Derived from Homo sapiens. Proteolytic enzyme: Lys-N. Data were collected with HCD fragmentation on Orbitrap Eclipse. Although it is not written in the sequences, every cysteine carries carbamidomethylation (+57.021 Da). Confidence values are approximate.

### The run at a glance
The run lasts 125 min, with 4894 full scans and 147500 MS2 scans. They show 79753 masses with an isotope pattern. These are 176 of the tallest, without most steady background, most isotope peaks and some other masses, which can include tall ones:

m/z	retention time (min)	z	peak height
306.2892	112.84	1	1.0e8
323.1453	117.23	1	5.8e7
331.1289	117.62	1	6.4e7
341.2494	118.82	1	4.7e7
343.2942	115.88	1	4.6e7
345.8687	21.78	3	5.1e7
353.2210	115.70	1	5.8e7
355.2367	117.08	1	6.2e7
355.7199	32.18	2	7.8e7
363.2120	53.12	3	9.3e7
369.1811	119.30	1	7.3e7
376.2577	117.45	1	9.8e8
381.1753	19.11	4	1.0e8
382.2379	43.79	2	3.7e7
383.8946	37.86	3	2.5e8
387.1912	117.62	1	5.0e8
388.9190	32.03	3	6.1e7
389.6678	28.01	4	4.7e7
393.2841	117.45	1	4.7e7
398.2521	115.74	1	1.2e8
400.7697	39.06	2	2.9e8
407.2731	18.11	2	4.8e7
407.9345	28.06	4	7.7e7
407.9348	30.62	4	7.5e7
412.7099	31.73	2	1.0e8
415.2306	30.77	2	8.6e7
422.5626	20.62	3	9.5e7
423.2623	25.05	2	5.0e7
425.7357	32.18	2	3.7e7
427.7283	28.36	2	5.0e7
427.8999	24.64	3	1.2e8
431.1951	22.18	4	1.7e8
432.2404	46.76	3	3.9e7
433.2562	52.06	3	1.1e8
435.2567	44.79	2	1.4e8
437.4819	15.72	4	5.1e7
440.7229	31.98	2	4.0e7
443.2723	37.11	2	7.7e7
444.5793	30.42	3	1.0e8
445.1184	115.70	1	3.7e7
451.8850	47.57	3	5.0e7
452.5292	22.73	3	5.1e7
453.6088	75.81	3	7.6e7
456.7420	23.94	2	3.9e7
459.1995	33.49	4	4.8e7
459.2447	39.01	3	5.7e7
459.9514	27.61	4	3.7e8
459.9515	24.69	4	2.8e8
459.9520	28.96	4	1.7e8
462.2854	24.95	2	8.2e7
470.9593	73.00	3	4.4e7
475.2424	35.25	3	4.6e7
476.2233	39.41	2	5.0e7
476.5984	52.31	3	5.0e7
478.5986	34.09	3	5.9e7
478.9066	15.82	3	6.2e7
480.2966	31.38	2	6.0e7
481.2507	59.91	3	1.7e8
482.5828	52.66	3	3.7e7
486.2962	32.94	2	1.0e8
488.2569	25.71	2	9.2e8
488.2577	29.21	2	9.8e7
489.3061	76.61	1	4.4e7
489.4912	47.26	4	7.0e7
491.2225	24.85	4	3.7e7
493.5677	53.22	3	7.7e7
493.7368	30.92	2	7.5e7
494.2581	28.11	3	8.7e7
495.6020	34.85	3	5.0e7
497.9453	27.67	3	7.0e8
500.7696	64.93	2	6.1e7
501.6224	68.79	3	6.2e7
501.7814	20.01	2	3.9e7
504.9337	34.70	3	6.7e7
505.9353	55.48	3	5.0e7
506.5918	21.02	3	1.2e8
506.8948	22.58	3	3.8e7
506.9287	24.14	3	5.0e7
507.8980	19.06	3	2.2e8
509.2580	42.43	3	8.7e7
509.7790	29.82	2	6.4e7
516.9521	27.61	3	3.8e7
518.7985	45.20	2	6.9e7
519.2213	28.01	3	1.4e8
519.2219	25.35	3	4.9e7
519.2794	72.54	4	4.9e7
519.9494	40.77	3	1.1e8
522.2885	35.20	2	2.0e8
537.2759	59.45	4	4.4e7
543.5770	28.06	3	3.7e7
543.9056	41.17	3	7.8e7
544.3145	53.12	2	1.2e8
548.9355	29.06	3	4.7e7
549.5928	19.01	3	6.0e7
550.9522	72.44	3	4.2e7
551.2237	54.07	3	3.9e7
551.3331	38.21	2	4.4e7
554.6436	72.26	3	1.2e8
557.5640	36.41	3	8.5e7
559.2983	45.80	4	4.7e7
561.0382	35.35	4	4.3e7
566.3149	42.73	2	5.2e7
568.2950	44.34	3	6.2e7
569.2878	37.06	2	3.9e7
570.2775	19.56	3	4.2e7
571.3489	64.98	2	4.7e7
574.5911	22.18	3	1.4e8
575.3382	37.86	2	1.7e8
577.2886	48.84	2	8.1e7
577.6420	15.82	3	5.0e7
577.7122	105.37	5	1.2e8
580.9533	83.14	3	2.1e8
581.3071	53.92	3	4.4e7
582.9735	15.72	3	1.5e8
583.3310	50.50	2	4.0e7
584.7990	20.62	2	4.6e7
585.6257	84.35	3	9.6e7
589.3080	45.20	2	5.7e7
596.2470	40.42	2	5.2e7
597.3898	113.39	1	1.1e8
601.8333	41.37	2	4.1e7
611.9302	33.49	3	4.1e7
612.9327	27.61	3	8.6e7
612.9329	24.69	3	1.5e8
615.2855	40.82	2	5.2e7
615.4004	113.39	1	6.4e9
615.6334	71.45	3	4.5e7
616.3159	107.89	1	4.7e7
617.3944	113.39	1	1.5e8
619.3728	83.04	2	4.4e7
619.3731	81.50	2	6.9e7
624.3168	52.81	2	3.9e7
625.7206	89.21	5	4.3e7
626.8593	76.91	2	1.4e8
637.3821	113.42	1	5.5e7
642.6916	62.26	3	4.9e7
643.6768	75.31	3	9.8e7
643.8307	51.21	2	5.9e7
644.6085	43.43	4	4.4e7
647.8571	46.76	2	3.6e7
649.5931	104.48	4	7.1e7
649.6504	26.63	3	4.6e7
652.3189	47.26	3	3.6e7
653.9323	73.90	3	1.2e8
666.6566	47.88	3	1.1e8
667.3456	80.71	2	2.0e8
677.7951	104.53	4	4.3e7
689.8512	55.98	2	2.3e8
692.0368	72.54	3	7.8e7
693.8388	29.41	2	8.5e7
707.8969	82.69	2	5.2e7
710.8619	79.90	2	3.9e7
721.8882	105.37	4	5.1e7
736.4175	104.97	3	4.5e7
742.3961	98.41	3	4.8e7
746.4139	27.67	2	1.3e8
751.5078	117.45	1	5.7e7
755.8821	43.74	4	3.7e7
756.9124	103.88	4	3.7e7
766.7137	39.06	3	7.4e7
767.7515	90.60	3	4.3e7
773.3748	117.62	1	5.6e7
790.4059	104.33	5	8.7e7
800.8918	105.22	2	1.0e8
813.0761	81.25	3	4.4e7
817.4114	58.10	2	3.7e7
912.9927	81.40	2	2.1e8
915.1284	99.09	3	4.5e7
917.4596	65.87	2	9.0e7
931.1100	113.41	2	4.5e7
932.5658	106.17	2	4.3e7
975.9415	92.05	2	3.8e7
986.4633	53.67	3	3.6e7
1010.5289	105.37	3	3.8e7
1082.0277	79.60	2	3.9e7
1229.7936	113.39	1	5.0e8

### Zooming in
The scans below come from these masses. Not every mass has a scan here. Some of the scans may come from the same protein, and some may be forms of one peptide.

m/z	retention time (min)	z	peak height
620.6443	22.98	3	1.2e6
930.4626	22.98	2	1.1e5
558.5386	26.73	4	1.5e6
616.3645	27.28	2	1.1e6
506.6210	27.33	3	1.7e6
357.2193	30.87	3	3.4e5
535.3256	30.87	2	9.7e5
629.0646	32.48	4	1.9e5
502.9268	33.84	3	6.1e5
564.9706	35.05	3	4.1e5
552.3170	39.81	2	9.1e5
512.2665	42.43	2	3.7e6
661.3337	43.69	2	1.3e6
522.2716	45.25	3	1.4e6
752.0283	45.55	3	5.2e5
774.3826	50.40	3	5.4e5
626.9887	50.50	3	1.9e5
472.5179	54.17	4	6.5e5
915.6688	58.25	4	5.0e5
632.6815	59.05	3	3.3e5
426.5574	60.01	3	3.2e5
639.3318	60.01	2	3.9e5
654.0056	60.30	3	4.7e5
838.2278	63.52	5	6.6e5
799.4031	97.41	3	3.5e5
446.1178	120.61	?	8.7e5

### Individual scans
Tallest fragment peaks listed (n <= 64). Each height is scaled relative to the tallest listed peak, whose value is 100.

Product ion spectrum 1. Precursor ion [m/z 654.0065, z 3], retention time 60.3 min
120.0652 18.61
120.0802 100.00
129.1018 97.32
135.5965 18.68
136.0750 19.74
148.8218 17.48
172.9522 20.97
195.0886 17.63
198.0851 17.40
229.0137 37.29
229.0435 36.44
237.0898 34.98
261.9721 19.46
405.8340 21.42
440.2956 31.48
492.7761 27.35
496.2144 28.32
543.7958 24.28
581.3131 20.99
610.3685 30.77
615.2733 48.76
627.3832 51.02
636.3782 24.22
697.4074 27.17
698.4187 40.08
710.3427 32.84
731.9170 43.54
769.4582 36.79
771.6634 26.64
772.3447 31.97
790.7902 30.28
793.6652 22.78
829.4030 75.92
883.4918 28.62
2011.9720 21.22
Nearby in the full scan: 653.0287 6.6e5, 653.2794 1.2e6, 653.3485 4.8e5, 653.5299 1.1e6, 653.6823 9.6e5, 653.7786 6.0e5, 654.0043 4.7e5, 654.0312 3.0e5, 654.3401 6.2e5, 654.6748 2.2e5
Fragment ions: y1 120.0652, y6 615.2733, y8 829.4030, b6 627.3832, b7 698.4187, b8 769.4582, b9 883.4918, b10++ 492.7761, y5-H2O 496.2144, y7-H2O 710.3427, int. GH 195.0886, Imm-F 120.0802
Candidates, best first:
1. KVQASLAANTFTITGHAET (confidence 90%)

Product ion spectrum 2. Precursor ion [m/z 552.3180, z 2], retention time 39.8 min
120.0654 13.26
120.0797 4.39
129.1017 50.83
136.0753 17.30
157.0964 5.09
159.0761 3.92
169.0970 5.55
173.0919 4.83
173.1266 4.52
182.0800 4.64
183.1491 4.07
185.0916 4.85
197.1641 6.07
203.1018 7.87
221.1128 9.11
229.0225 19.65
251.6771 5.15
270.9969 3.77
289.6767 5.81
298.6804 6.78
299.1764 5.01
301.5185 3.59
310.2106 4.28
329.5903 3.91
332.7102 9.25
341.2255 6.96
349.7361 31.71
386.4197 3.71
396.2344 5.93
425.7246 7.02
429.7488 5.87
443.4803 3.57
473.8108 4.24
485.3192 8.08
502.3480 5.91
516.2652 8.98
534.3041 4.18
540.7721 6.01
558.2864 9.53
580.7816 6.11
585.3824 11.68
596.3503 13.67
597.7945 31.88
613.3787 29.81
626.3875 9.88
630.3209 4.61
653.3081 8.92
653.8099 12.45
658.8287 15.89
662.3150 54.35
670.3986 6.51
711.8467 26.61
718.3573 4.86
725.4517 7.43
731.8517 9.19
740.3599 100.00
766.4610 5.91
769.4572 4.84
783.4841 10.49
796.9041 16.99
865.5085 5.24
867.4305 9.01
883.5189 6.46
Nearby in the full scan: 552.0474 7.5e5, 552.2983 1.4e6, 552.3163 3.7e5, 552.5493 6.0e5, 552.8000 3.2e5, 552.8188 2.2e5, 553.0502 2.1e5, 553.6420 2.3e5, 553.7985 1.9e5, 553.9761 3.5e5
Fragment ions: y1 120.0654, y2 221.1128, b6 626.3875, b7 725.4517, b9 883.5189, y2-H2O 203.1018, b9-H2O 865.5085
Candidates, best first:
1. KSTPVIVSATT (confidence 90%)

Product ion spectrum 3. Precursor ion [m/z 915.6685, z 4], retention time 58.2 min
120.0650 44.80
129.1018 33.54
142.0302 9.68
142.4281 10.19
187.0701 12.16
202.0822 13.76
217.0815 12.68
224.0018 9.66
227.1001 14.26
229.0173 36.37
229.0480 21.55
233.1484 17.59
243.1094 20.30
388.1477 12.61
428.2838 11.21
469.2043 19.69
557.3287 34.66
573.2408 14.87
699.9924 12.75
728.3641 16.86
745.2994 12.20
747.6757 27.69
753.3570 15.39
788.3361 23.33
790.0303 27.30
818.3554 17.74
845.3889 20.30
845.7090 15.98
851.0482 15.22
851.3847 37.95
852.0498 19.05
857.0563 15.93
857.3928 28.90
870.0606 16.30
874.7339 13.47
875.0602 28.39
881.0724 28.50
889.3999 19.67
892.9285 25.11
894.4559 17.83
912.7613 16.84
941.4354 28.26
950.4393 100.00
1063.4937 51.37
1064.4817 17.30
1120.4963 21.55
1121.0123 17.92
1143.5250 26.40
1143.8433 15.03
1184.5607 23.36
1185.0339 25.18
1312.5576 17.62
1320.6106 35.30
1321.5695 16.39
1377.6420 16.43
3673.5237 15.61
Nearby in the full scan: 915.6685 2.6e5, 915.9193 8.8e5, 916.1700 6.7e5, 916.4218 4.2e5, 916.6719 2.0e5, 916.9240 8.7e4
Fragment ions: y1 120.0650, y2 233.1484, b4 428.2838, b5 557.3287, b13++ 728.3641, b16++ 892.9285, b17++ 950.4393, b19++ 1063.4937, b20++ 1120.4963, b21++ 1184.5607, b21+++ 790.0303, b23+++ 857.0563, b24++ 1320.6106, y9-H2O 818.3554, y10-H2O 889.3999, b17-H2O++ 941.4354, int. SGG 202.0822, int. PENQ 469.2043, b23+++ isotope 857.3928
Candidates, best first:
1. KSLVEPKEDEKGDDVDDPENQNSALADTDASGGLT (confidence 90%)

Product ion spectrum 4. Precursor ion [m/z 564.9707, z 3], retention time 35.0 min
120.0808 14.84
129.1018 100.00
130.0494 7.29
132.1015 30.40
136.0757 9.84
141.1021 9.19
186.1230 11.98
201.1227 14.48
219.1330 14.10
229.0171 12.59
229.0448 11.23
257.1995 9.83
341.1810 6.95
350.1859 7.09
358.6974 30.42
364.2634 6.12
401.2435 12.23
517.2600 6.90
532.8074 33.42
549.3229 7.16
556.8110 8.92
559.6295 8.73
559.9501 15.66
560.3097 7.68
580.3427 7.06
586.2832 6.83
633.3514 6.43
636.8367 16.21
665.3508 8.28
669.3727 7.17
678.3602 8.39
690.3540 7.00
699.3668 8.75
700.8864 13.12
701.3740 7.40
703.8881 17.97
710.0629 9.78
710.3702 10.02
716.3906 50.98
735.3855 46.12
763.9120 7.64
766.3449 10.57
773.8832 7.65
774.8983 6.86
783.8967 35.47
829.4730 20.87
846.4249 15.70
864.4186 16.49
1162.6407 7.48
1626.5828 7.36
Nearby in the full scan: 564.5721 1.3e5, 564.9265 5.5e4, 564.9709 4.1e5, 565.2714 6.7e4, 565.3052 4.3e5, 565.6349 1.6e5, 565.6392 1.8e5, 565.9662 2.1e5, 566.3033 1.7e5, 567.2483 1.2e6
Fragment ions: y1 132.1015, y2 219.1330, y5 549.3229, y6 678.3602, y7 735.3855, y8 864.4186, y13++ 690.3540, b2 257.1995, b2++ 129.1018, b7 716.3906, b7++ 358.6974, b8 829.4730, b12++ 636.8367, y2-H2O 201.1227, y8-H2O 846.4249, b7-NH3 699.3668, b7-NH3++ 350.1859, int. KG 186.1230
Candidates, best first:
1. KKGLSSDLEGEKTTSL (confidence 99%)

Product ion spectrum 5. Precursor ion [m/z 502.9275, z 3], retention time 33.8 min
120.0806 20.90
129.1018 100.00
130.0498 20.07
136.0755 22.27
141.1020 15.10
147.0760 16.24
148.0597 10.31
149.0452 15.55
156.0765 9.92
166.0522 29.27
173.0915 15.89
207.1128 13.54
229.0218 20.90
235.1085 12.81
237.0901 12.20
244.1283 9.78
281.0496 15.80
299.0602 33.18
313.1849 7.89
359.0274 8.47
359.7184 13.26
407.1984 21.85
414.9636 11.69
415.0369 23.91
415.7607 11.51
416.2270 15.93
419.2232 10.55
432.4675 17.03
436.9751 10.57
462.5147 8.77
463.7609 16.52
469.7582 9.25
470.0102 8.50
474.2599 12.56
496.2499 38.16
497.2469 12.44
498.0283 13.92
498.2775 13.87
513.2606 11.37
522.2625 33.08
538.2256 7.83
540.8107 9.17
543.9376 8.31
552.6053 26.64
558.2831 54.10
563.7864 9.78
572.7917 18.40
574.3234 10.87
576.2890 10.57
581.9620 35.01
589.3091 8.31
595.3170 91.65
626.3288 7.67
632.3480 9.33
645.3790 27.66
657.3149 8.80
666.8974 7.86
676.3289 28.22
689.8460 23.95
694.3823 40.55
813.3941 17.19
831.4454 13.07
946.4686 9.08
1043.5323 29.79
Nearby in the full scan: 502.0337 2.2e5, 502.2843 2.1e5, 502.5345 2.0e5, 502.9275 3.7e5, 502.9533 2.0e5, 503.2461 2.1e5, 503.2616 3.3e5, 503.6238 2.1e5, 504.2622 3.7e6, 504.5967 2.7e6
Fragment ions: y4 496.2499, y5 595.3170, y6 694.3823, y7 831.4454, y7++ 416.2270, y8 946.4686, y9 1043.5323, y9++ 522.2625, y10++ 572.7917, y12++ 689.8460, b6 676.3289, b7 813.3941, b7++ 407.1984, y9-H2O++ 513.2606, y10-H2O++ 563.7864, precursor-NH3+++ 497.2469, Imm-F 120.0806, Imm-Y 136.0755
Candidates, best first:
1. KSFTPDHVVYARS (confidence 99%)

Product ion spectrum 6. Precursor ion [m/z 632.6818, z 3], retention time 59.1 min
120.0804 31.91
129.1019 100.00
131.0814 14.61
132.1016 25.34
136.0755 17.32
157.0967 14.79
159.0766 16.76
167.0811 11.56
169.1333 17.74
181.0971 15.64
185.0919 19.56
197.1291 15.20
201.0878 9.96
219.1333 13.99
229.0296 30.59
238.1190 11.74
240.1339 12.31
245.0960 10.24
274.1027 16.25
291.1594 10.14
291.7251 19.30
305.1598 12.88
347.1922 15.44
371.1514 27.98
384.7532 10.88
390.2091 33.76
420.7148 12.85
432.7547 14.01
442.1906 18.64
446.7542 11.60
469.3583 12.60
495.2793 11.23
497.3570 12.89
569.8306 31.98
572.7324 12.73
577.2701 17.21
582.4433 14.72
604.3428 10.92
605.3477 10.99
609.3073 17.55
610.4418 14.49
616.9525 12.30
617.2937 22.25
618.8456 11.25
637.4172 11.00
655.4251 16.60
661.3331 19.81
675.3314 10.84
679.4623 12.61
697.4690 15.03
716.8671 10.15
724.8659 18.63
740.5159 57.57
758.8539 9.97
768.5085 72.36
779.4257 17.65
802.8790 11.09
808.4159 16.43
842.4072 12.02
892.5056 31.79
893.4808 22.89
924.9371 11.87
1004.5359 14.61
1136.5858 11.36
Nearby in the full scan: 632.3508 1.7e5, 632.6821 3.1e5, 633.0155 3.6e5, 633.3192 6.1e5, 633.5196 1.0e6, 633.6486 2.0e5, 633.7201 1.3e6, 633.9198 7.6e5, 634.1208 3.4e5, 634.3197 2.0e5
Fragment ions: y3 347.1922, y7 808.4159, y9 1004.5359, b6 609.3073, b6++ 305.1598, b8 779.4257, b8++ 390.2091, b9 892.5056, b9++ 446.7542, b10++ 495.2793, y2-H2O 201.0878, Imm-F 120.0804
Candidates, best first:
1. KGGQTHLGLPVFNTVKEA (confidence 90%)

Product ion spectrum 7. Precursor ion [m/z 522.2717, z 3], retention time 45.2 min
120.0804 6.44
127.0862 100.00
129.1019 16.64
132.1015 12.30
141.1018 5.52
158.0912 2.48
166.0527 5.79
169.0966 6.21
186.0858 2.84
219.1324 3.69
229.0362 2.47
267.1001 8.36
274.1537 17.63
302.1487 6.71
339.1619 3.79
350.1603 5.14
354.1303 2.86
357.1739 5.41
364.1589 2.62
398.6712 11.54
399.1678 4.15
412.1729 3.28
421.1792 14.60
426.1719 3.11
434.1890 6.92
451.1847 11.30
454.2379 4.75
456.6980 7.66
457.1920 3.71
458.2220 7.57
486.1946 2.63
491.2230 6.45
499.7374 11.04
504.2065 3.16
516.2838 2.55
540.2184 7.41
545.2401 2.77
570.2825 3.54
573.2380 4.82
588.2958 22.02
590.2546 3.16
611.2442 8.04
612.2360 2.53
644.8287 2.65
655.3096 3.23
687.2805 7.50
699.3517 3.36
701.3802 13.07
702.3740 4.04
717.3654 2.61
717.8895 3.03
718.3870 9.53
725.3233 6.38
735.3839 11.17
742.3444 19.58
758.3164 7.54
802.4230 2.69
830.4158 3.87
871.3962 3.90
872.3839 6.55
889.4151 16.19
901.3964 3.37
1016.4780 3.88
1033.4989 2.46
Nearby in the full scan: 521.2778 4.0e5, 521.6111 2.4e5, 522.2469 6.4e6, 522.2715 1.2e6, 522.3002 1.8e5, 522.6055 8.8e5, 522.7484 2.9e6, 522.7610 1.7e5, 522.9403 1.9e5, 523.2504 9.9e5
Relative to scan 4, the neutral mass is about 128.10 Da lighter. Shared peaks include scan 4's y1, y2 and y7. Moved by the same mass: scan 4's b7 to 588.2958 (b6 here), b8 to 701.3802 (b7 here).
Fragment ions: y1 132.1015, y2 219.1324, y7 735.3839, b6 588.2958, b7 701.3802, b8 830.4158, b10 1016.4780, b14++ 717.3654, b2-NH3 169.0966, b3-H2O++ 141.1018, b6-H2O 570.2825, b10-H2O++ 499.7374, a8 802.4230
Candidates, best first:
1. KGLSSDLEGEKTTSL (confidence 90%)

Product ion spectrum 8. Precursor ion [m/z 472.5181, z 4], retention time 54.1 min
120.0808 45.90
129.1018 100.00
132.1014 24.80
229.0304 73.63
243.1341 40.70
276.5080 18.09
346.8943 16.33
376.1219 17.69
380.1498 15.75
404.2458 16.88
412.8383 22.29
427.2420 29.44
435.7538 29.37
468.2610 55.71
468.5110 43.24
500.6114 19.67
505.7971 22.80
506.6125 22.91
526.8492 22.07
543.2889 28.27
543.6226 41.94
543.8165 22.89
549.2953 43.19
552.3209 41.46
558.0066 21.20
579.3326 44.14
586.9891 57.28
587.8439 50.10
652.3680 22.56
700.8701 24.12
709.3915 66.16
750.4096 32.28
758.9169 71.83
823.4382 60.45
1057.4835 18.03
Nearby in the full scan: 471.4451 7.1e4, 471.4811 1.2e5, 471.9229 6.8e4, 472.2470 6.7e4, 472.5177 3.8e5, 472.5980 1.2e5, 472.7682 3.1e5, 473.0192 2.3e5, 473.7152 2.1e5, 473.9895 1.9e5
Fragment ions: y8++ 552.3209, y9++ 587.8439, y10++ 652.3680, y11++ 709.3915, y12++ 758.9169, y13++ 823.4382, y13+++ 549.2953, y14+++ 586.9891, y8-NH3++ 543.8165, y9-NH3++ 579.3326, y11-NH3++ 700.8701, y12-NH3++ 750.4096, precursor-NH3++++ 468.2610, int. LE 243.1341, Imm-F 120.0808, precursor-NH3++++ isotope 468.5110
Candidates, best first:
1. KLEVNEAELLRRRNF (confidence 99%)

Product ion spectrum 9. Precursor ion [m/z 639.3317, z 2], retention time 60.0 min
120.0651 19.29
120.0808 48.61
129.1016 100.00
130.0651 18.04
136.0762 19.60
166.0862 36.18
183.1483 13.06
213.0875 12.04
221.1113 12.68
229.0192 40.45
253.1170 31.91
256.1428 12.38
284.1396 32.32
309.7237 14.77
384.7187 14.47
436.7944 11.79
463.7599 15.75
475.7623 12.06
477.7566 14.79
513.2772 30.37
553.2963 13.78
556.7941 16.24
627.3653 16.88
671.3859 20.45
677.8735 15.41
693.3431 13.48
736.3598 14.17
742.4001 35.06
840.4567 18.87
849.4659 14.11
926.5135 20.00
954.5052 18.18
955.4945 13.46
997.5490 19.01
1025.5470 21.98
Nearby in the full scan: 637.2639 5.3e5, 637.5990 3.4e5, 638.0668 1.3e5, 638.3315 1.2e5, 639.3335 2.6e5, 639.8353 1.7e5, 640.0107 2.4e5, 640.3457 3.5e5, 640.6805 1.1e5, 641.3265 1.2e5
Fragment ions: y1 166.0862, y2 253.1170, b6 671.3859, b7++ 384.7187, b8 954.5052, b8++ 477.7566, b9 1025.5470, b9++ 513.2772, b10++ 556.7941, a8 926.5135, a9 997.5490, Imm-F 120.0808
Candidates, best first:
1. KREGVTPWASF (confidence 99%)

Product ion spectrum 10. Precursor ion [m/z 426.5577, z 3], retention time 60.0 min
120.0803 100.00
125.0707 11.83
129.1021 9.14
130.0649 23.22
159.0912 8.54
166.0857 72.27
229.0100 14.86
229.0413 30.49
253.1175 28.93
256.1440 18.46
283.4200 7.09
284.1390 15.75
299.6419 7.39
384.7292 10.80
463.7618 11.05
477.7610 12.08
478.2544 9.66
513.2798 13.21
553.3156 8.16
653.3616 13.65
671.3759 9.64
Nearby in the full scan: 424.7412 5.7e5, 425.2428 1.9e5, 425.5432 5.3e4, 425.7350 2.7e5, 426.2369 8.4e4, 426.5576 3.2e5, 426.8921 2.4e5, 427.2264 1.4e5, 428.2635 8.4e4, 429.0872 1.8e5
The same neutral mass as scan 9, at another charge and at about the same time. Recurring here: scan 9's b6, b8++, b9++, y1 and y2.
Fragment ions: y1 166.0857, y2 253.1175, b6 671.3759, b8++ 477.7610, b9++ 513.2798, int. PW-CO 256.1440, int. PW 284.1390, Imm-F 120.0803, Imm-W 159.0912
Candidates, best first:
1. KREGVTPWASF (confidence 99%)

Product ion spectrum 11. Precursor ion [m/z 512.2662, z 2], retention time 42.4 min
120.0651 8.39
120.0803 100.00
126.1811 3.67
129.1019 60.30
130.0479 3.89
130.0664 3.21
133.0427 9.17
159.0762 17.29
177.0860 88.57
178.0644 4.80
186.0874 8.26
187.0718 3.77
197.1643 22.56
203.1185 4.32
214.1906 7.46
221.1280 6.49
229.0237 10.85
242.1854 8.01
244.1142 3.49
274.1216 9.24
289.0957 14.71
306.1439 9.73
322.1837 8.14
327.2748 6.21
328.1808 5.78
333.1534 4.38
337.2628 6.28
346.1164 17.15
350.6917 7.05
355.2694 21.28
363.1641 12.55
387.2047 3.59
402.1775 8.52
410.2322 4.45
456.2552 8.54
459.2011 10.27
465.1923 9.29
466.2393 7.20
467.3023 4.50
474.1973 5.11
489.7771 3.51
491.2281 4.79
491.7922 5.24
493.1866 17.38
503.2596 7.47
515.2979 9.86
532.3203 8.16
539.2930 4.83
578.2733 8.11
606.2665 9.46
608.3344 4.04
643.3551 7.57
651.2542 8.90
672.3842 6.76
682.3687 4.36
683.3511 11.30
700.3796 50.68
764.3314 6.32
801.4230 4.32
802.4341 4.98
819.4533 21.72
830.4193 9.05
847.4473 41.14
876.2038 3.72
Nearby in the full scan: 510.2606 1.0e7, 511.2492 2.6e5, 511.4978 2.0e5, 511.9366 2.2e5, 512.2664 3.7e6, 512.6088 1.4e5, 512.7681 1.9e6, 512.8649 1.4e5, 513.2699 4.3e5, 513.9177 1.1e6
Fragment ions: y2 177.0860, b2 242.1854, b3 355.2694, b4 515.2979, b5 643.3551, b5++ 322.1837, b6 700.3796, b6++ 350.6917, b7 847.4473, y2-H2O 159.0762, y3-H2O 306.1439, y4-H2O 363.1641, y5-H2O 491.2281, y6-H2O 651.2542, y7-H2O 764.3314, b3-H2O 337.2628, b6-H2O 682.3687, b6-NH3 683.3511, b7-NH3 830.4193, b8-NH3++ 466.2393, a2 214.1906, a3 327.2748, a6 672.3842, a7 819.4533, precursor-H2O++ 503.2596, int. QG 186.0874, int. IC 274.1216, int. CQ 289.0957, int. QGF 333.1534, int. CQG 346.1164, int. IIC 387.2047, int. ICQ 402.1775, int. ICQG 459.2011, int. CQGF 493.1866, Imm-F 120.0803, Imm-C(cam) 133.0427
Candidates, best first:
1. KIICQGFTG (confidence 99%)

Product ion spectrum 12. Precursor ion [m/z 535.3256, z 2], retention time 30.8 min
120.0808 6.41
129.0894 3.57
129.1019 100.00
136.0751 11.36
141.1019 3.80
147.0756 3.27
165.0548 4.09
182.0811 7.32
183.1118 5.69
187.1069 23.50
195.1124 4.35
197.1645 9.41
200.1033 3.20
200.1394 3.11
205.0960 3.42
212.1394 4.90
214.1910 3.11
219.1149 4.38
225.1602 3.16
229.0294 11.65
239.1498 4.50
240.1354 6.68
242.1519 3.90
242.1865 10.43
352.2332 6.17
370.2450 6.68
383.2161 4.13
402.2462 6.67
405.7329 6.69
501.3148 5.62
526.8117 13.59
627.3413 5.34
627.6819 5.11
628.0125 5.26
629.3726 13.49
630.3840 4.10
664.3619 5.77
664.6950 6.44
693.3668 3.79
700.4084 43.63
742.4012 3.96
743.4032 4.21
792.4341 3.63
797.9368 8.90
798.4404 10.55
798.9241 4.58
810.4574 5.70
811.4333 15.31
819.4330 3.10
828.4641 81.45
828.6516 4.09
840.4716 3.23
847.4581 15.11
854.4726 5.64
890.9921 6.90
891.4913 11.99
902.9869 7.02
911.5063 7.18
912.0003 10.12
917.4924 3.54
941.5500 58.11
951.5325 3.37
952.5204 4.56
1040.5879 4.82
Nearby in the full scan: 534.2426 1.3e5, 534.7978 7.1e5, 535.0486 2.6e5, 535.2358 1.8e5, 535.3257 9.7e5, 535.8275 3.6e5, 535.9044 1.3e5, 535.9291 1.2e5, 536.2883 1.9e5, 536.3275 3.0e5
Fragment ions: y4 402.2462, y5 501.3148, y6 629.3726, y7 700.4084, y8 828.4641, y9 941.5500, b2 242.1865, b3 370.2450, b2-NH3 225.1602, b3-H2O 352.2332, a2 214.1910, precursor-NH3++ 526.8117
Candidates, best first:
1. KLQAQVRIGG (confidence 99%)

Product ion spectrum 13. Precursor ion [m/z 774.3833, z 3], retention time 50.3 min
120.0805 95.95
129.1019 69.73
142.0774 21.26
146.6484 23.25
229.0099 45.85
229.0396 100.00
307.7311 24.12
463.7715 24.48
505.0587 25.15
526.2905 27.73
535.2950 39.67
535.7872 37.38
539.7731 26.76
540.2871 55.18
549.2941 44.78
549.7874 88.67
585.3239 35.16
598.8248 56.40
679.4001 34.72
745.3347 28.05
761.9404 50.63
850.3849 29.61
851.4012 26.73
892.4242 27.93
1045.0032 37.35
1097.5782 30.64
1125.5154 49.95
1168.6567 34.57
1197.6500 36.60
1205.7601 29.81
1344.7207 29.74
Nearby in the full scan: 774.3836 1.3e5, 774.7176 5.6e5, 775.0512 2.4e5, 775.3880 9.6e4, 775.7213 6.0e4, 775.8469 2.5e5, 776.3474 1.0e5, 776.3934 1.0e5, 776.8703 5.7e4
Fragment ions: y7 850.3849, y9 1125.5154, b6 679.4001, b10 1097.5782, b10++ 549.2941, b11++ 598.8248, b10-H2O++ 540.2871, Imm-F 120.0805
Candidates, best first:
1. KERPPAPSSFVFQEETKEQS (confidence 60%)
2. something unlisted (confidence 40%)

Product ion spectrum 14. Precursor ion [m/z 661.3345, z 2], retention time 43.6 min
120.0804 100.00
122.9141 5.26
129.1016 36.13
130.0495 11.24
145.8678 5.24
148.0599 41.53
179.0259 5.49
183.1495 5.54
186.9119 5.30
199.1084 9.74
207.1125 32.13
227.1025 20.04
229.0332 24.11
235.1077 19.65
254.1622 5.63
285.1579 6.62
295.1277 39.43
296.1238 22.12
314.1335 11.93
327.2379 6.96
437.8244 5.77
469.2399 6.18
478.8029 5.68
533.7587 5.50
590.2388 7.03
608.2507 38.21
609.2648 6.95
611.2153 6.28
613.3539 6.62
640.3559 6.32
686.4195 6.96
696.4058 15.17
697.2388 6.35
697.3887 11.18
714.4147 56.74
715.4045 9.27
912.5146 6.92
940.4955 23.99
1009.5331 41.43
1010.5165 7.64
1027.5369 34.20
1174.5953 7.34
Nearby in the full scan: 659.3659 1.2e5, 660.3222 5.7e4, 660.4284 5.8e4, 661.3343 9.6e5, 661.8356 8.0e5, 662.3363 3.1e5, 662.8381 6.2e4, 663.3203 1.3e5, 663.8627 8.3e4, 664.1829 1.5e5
Fragment ions: y1 148.0599, y2 295.1277, y5 608.2507, b3 327.2379, b7 714.4147, b9 940.4955, b10 1027.5369, b11 1174.5953, y1-H2O 130.0495, y5-H2O 590.2388, b7-H2O 696.4058, b7-NH3 697.3887, b10-H2O 1009.5331, b10-NH3 1010.5165, a7 686.4195, a9 912.5146, int. TP 199.1084, int. SF-CO 207.1125, int. PE 227.1025, int. SF 235.1077, int. PES-H2O 296.1238, int. PES 314.1335, Imm-F 120.0804
Candidates, best first:
1. KVVGQTTPESFE (confidence 90%)

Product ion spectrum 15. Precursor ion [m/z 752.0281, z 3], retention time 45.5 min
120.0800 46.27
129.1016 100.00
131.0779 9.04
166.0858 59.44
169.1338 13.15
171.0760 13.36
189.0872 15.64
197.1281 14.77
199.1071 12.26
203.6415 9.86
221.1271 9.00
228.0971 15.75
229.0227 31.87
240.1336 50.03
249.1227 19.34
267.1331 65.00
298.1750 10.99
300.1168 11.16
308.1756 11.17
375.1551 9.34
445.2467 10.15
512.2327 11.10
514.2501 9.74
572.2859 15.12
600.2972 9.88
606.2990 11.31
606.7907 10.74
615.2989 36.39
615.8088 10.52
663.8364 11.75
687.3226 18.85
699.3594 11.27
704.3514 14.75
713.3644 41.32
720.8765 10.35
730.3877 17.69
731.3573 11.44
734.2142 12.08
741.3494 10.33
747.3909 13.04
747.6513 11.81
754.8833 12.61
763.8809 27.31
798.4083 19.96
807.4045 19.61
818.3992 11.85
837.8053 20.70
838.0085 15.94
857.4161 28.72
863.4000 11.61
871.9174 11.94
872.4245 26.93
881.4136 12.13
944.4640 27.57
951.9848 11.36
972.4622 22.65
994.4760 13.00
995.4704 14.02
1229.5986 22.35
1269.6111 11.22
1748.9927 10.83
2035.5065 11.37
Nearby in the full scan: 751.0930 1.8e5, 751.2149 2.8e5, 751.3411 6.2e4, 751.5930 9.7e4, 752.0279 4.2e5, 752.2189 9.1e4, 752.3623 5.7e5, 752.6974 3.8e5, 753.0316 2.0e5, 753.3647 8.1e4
Fragment ions: y1 166.0858, y2 267.1331, y5 512.2327, b9 944.4640, b12 1229.5986, b12++ 615.2989, b13++ 663.8364, b14++ 713.3644, b15++ 763.8809, b16++ 807.4045, b17++ 871.9174, b20++ 994.4760, y2-H2O 249.1227, b2-H2O 240.1336, b12-H2O++ 606.2990, b12-NH3++ 606.7907, b14-H2O++ 704.3514, b15-H2O++ 754.8833, b16-H2O++ 798.4083, b17-NH3++ 863.4000, int. PV-CO 169.1338, int. TS-H2O 171.0760, int. TS 189.0872, int. PV 197.1281, int. PT 199.1071, int. PVT 298.1750, int. PVTSE 514.2501, int. PSKSAE 600.2972, Imm-F 120.0800
Candidates, best first:
1. KEPSKSAESPTSPVTSETGSTF (confidence 90%)

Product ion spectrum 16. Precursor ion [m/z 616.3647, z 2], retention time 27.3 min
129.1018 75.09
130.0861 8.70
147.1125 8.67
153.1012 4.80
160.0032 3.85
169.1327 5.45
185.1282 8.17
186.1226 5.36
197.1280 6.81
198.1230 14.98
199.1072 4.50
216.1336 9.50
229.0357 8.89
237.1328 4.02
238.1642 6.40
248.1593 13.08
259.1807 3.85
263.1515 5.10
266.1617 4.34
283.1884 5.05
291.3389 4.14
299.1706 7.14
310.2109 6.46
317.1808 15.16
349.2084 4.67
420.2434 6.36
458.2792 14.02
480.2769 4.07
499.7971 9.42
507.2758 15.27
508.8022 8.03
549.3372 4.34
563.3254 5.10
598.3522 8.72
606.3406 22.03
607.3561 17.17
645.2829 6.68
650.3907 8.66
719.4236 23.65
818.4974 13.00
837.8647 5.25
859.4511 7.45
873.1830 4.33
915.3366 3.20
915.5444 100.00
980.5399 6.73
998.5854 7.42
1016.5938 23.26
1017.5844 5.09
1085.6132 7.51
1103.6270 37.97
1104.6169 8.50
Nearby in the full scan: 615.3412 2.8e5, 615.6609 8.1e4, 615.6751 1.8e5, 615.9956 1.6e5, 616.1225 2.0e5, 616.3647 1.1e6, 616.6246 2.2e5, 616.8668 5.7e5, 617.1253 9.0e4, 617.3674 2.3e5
Fragment ions: y1 147.1125, y2 248.1593, y3 349.2084, y4 420.2434, y5 507.2758, y6 606.3406, y7 719.4236, y8 818.4974, y9 915.5444, y9++ 458.2792, y10 1016.5938, y10++ 508.8022, y11 1103.6270, b2 216.1336, b3 317.1808, b11 1085.6132, y1-H2O 129.1018, y1-NH3 130.0861, y10-H2O 998.5854, y10-H2O++ 499.7971, b2-H2O 198.1230, b2-NH3 199.1072, b3-H2O 299.1706, precursor-H2O++ 607.3561, int. PV-CO 169.1327, int. PV 197.1280, int. PVI 310.2109
Candidates, best first:
1. KSTPVIVSATTK (confidence 99%)

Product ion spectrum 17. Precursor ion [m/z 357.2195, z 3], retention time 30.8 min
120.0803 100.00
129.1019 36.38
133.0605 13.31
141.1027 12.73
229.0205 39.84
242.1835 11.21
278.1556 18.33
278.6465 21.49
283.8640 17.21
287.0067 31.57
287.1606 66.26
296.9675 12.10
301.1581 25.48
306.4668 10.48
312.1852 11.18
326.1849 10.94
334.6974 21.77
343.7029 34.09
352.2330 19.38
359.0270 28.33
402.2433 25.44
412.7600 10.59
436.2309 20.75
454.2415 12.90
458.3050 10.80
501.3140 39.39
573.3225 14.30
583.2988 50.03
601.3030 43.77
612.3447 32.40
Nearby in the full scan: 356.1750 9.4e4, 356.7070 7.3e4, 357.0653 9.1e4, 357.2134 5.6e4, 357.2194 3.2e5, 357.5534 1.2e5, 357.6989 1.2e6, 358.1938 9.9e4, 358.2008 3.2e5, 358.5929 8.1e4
Same neutral mass as scan 12, in a different charge state and at about the same time. Shared peaks include scan 12's b2, y4 and y5.
Fragment ions: y2 133.0605, y4 402.2433, y5 501.3140, b2 242.1835, b7++ 412.7600, y6-NH3 612.3447, b3-H2O 352.2330
Candidates, best first:
1. KLQAQVRIGG (confidence 99%)

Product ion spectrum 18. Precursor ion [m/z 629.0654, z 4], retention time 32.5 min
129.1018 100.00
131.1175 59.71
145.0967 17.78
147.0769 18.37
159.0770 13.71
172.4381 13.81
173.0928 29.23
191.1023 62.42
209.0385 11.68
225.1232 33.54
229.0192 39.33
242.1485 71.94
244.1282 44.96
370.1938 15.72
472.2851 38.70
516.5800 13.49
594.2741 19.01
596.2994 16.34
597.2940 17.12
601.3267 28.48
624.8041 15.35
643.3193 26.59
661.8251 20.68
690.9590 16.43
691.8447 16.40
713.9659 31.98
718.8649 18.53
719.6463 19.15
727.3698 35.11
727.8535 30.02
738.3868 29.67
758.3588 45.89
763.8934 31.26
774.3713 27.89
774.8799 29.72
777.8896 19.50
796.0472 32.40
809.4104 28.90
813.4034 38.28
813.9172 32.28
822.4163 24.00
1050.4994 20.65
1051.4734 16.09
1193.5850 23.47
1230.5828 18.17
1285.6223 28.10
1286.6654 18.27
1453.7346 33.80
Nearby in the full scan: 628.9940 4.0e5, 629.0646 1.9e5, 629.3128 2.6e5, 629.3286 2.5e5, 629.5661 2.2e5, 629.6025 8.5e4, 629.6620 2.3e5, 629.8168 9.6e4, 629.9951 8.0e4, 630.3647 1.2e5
Fragment ions: y4 472.2851, y5 601.3267, y6 738.3868, y7 809.4104, y11 1193.5850, y11++ 597.2940, y12++ 661.8251, y14++ 774.3713, y14+++ 516.5800, y19++ 1050.4994, b11++ 596.2994, b5-H2O++ 242.1485, precursor-NH3++++ 624.8041, y14++ isotope 774.8799
Candidates, best first:
1. KLTASEQAHPQEPAESAHEPRLS (confidence 90%)

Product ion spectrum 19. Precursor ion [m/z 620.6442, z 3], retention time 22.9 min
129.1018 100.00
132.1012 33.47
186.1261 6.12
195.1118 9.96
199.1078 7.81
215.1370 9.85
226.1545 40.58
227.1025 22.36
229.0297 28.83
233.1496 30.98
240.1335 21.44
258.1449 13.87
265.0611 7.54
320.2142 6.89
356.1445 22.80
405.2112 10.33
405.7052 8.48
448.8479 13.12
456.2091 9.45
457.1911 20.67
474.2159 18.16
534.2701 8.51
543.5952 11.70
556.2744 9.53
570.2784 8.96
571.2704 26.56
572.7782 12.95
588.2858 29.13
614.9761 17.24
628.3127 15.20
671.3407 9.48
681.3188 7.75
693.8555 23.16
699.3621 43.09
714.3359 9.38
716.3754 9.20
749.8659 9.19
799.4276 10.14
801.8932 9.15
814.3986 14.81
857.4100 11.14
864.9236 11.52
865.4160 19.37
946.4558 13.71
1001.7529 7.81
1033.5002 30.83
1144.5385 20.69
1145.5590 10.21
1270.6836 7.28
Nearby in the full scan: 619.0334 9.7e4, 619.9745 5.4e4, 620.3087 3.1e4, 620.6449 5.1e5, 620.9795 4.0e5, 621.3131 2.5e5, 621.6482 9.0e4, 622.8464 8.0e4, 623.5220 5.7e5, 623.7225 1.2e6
Fragment ions: y1 132.1012, y2 233.1496, y5 588.2858, y6 716.3754, y8 946.4558, y9 1033.5002, y12++ 693.8555, y14++ 801.8932, b2 258.1449, b4 474.2159, b5 571.2704, b6 699.3621, b10 1144.5385, b10++ 572.7782, b13++ 749.8659, b14++ 814.3986, b15++ 864.9236, y2-H2O 215.1370, y5-H2O 570.2784, y15-H2O++ 857.4100, b2-H2O 240.1335, b4-H2O 456.2091, b4-NH3 457.1911, b7-H2O++ 405.2112, b7-NH3++ 405.7052, b11-NH3++ 628.3127, precursor-NH3+++ 614.9761, int. EP-CO 199.1078, int. PK 226.1545, int. EP 227.1025, int. PEE 356.1445
Candidates, best first:
1. KESEPKQSTEKPEETL (confidence 99%)

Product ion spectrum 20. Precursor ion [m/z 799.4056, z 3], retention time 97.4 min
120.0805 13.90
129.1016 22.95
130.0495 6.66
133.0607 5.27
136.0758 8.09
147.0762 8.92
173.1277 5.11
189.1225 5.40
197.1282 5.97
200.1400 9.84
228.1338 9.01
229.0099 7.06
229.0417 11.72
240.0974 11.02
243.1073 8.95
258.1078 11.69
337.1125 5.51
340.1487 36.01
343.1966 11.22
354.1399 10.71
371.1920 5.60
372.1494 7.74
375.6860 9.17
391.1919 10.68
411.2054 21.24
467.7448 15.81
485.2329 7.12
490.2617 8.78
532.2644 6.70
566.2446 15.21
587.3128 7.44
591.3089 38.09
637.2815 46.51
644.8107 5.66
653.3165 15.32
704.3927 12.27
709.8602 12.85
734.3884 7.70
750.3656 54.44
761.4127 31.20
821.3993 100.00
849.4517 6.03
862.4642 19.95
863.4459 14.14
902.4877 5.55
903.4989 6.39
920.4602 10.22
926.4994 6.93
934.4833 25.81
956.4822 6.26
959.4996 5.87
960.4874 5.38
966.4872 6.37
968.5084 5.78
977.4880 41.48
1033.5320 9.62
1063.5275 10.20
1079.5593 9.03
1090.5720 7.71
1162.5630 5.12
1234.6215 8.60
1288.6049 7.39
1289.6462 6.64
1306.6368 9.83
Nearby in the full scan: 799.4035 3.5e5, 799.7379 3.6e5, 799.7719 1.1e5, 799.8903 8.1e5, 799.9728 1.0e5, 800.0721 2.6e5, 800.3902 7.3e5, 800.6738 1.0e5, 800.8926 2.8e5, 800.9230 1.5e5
Fragment ions: y3 391.1919, y4 490.2617, y5 591.3089, y6 704.3927, y7 761.4127, y8 862.4642, y9 977.4880, y10 1090.5720, y12 1234.6215, b3 343.1966, b5 587.3128, b6 734.3884, b8 920.4602, b9 1033.5320, b10 1162.5630, b12 1306.6368, y1-H2O 130.0495, b12-H2O 1288.6049, b12-H2O++ 644.8107, Imm-F 120.0805
Candidates, best first:
1. KDVPFFEGLEGSIDTGITVSRE (confidence 99%)

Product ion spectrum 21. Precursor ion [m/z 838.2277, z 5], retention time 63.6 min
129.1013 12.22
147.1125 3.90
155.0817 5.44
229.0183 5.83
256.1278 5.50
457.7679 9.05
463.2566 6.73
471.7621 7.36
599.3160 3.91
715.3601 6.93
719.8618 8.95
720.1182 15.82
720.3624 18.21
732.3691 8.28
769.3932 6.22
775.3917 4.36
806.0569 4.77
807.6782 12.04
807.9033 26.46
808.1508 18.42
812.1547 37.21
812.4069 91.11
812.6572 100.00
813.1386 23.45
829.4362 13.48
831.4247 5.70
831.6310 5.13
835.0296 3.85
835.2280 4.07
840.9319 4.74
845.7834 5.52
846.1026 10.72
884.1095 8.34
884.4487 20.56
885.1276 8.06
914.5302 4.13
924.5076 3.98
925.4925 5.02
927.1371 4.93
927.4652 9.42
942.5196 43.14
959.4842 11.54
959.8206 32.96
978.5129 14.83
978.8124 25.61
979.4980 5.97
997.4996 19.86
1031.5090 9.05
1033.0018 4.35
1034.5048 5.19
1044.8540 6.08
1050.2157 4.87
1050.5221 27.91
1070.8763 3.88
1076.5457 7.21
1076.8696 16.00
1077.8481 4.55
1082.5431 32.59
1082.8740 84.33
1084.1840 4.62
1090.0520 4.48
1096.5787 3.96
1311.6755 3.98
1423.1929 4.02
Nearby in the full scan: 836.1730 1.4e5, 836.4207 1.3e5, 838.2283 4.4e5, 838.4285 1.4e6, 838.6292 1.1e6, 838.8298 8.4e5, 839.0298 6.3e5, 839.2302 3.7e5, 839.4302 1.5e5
Fragment ions: y1 147.1125, y20+++ 732.3691, y23+++ 845.7834, y24+++ 884.1095, y25+++ 927.1371, y26+++ 959.4842, y28+++ 997.4996, y31+++ 1082.5431, b7 829.4362, b8 942.5196, b8++ 471.7621, b10 1096.5787, b11++ 599.3160, b13 1311.6755, b15++ 769.3932, y1-H2O 129.1013, y17-NH3++ 927.4652, b7-NH3 812.4069, b8-H2O 924.5076, b8-NH3 925.4925, b8-NH3++ 463.2566, a8 914.5302, int. PGT 256.1278, y24+++ isotope 884.4487, y26+++ isotope 959.8206, y31+++ isotope 1082.8740
Candidates, best first:
1. KVKEESQLPGTGGPEDVLQPVQRAEAERPEEQAEASGLK (confidence 90%)

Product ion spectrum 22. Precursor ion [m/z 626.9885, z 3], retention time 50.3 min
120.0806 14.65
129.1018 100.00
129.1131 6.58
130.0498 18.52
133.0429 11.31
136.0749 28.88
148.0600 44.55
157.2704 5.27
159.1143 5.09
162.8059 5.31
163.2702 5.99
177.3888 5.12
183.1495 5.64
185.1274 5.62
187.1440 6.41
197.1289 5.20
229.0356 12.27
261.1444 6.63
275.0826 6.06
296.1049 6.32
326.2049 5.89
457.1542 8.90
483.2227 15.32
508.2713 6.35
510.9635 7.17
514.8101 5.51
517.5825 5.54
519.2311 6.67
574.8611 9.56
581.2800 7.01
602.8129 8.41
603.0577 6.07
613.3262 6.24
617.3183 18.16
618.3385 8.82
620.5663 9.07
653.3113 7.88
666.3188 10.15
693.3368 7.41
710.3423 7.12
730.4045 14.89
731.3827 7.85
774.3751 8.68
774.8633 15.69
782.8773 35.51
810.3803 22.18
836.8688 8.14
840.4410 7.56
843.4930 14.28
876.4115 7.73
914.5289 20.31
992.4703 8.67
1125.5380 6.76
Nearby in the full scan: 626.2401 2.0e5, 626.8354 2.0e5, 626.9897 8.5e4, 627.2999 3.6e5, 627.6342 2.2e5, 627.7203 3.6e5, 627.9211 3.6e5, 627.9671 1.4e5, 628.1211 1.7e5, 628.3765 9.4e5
Fragment ions: y1 148.0600, y2 261.1444, y5 617.3183, y6 730.4045, y7 843.4930, y8 914.5289, y14++ 782.8773, b9++ 483.2227, y1-H2O 130.0498, y14-NH3++ 774.3751, int. PEDD 457.1542, Imm-R 129.1131
Candidates, best first:
1. KSVPEDDGHALLAERIE (confidence 90%)

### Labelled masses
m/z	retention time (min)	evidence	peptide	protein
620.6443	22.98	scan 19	KESEPKQSTEKPEETL	AKAP12
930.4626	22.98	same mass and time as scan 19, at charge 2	KESEPKQSTEKPEETL	AKAP12
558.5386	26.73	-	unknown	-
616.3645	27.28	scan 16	KSTPVIVSATTK	AKAP12
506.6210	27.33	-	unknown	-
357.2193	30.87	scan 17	KLQAQVRIGG	BTF3 (or a close relative)
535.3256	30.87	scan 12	KLQAQVRIGG	BTF3 (or a close relative)
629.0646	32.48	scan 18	KLTASEQAHPQEPAESAHEPRLS	AKAP12
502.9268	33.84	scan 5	KSFTPDHVVYARS	CAVIN1
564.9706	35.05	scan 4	KKGLSSDLEGEKTTSL	AKAP12
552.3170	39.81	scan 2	KSTPVIVSATT	AKAP12
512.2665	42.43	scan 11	KIICQGFTG	SUCLG1
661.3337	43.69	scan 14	KVVGQTTPESFE	AKAP12
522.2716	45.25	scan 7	KGLSSDLEGEKTTSL	AKAP12
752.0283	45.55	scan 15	KEPSKSAESPTSPVTSETGSTF	AKAP12
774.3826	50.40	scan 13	KERPPAPSSFVFQEETKEQS (uncertain)	AKAP12, if the peptide is right
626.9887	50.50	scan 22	KSVPEDDGHALLAERIE	AKAP12
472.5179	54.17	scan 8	KLEVNEAELLRRRNF	CAVIN1
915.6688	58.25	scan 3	KSLVEPKEDEKGDDVDDPENQNSALADTDASGGLT	AKAP12
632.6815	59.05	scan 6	KGGQTHLGLPVFNTVKEA	SUCLG1
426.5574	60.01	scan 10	KREGVTPWASF	AKAP12
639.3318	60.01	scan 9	KREGVTPWASF	AKAP12
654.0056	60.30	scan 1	KVQASLAANTFTITGHAET	BTF3
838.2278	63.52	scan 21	KVKEESQLPGTGGPEDVLQPVQRAEAERPEEQAEASGLK	AKAP12
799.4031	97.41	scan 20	KDVPFFEGLEGSIDTGITVSRE	AKAP12
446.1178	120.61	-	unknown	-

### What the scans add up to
- Scans 1, 12 and 17: 2 peptides of Transcription factor BTF3 (BTF3, P20290). These scans cover residues 57-66 and 122-140 of its 206 residues. 1 of the peptides could also come from a close relative.
- Scans 2, 3, 4, 7, 9, 10, 14, 15, 16, 18, 19, 20, 21 and 22: 13 peptides of A-kinase anchor protein 12 (AKAP12, Q02952). These scans cover residues 228-243, 275-296, 349-371, 603-613, 1049-1087, 1110-1121, 1276-1297, 1482-1508 and 1673-1724 of its 1782 residues. Scan 13 may belong here too.
- Scans 5 and 8: 2 peptides of Caveolae-associated protein 1 (CAVIN1, Q6NZI2). These scans cover residues 137-151 and 299-311 of its 390 residues.
- Scans 6 and 11: 2 peptides of Succinate--CoA ligase [ADP/GDP-forming] subunit alpha, mitochondrial (SUCLG1, P53597). These scans cover residues 57-65 and 90-107 of its 346 residues.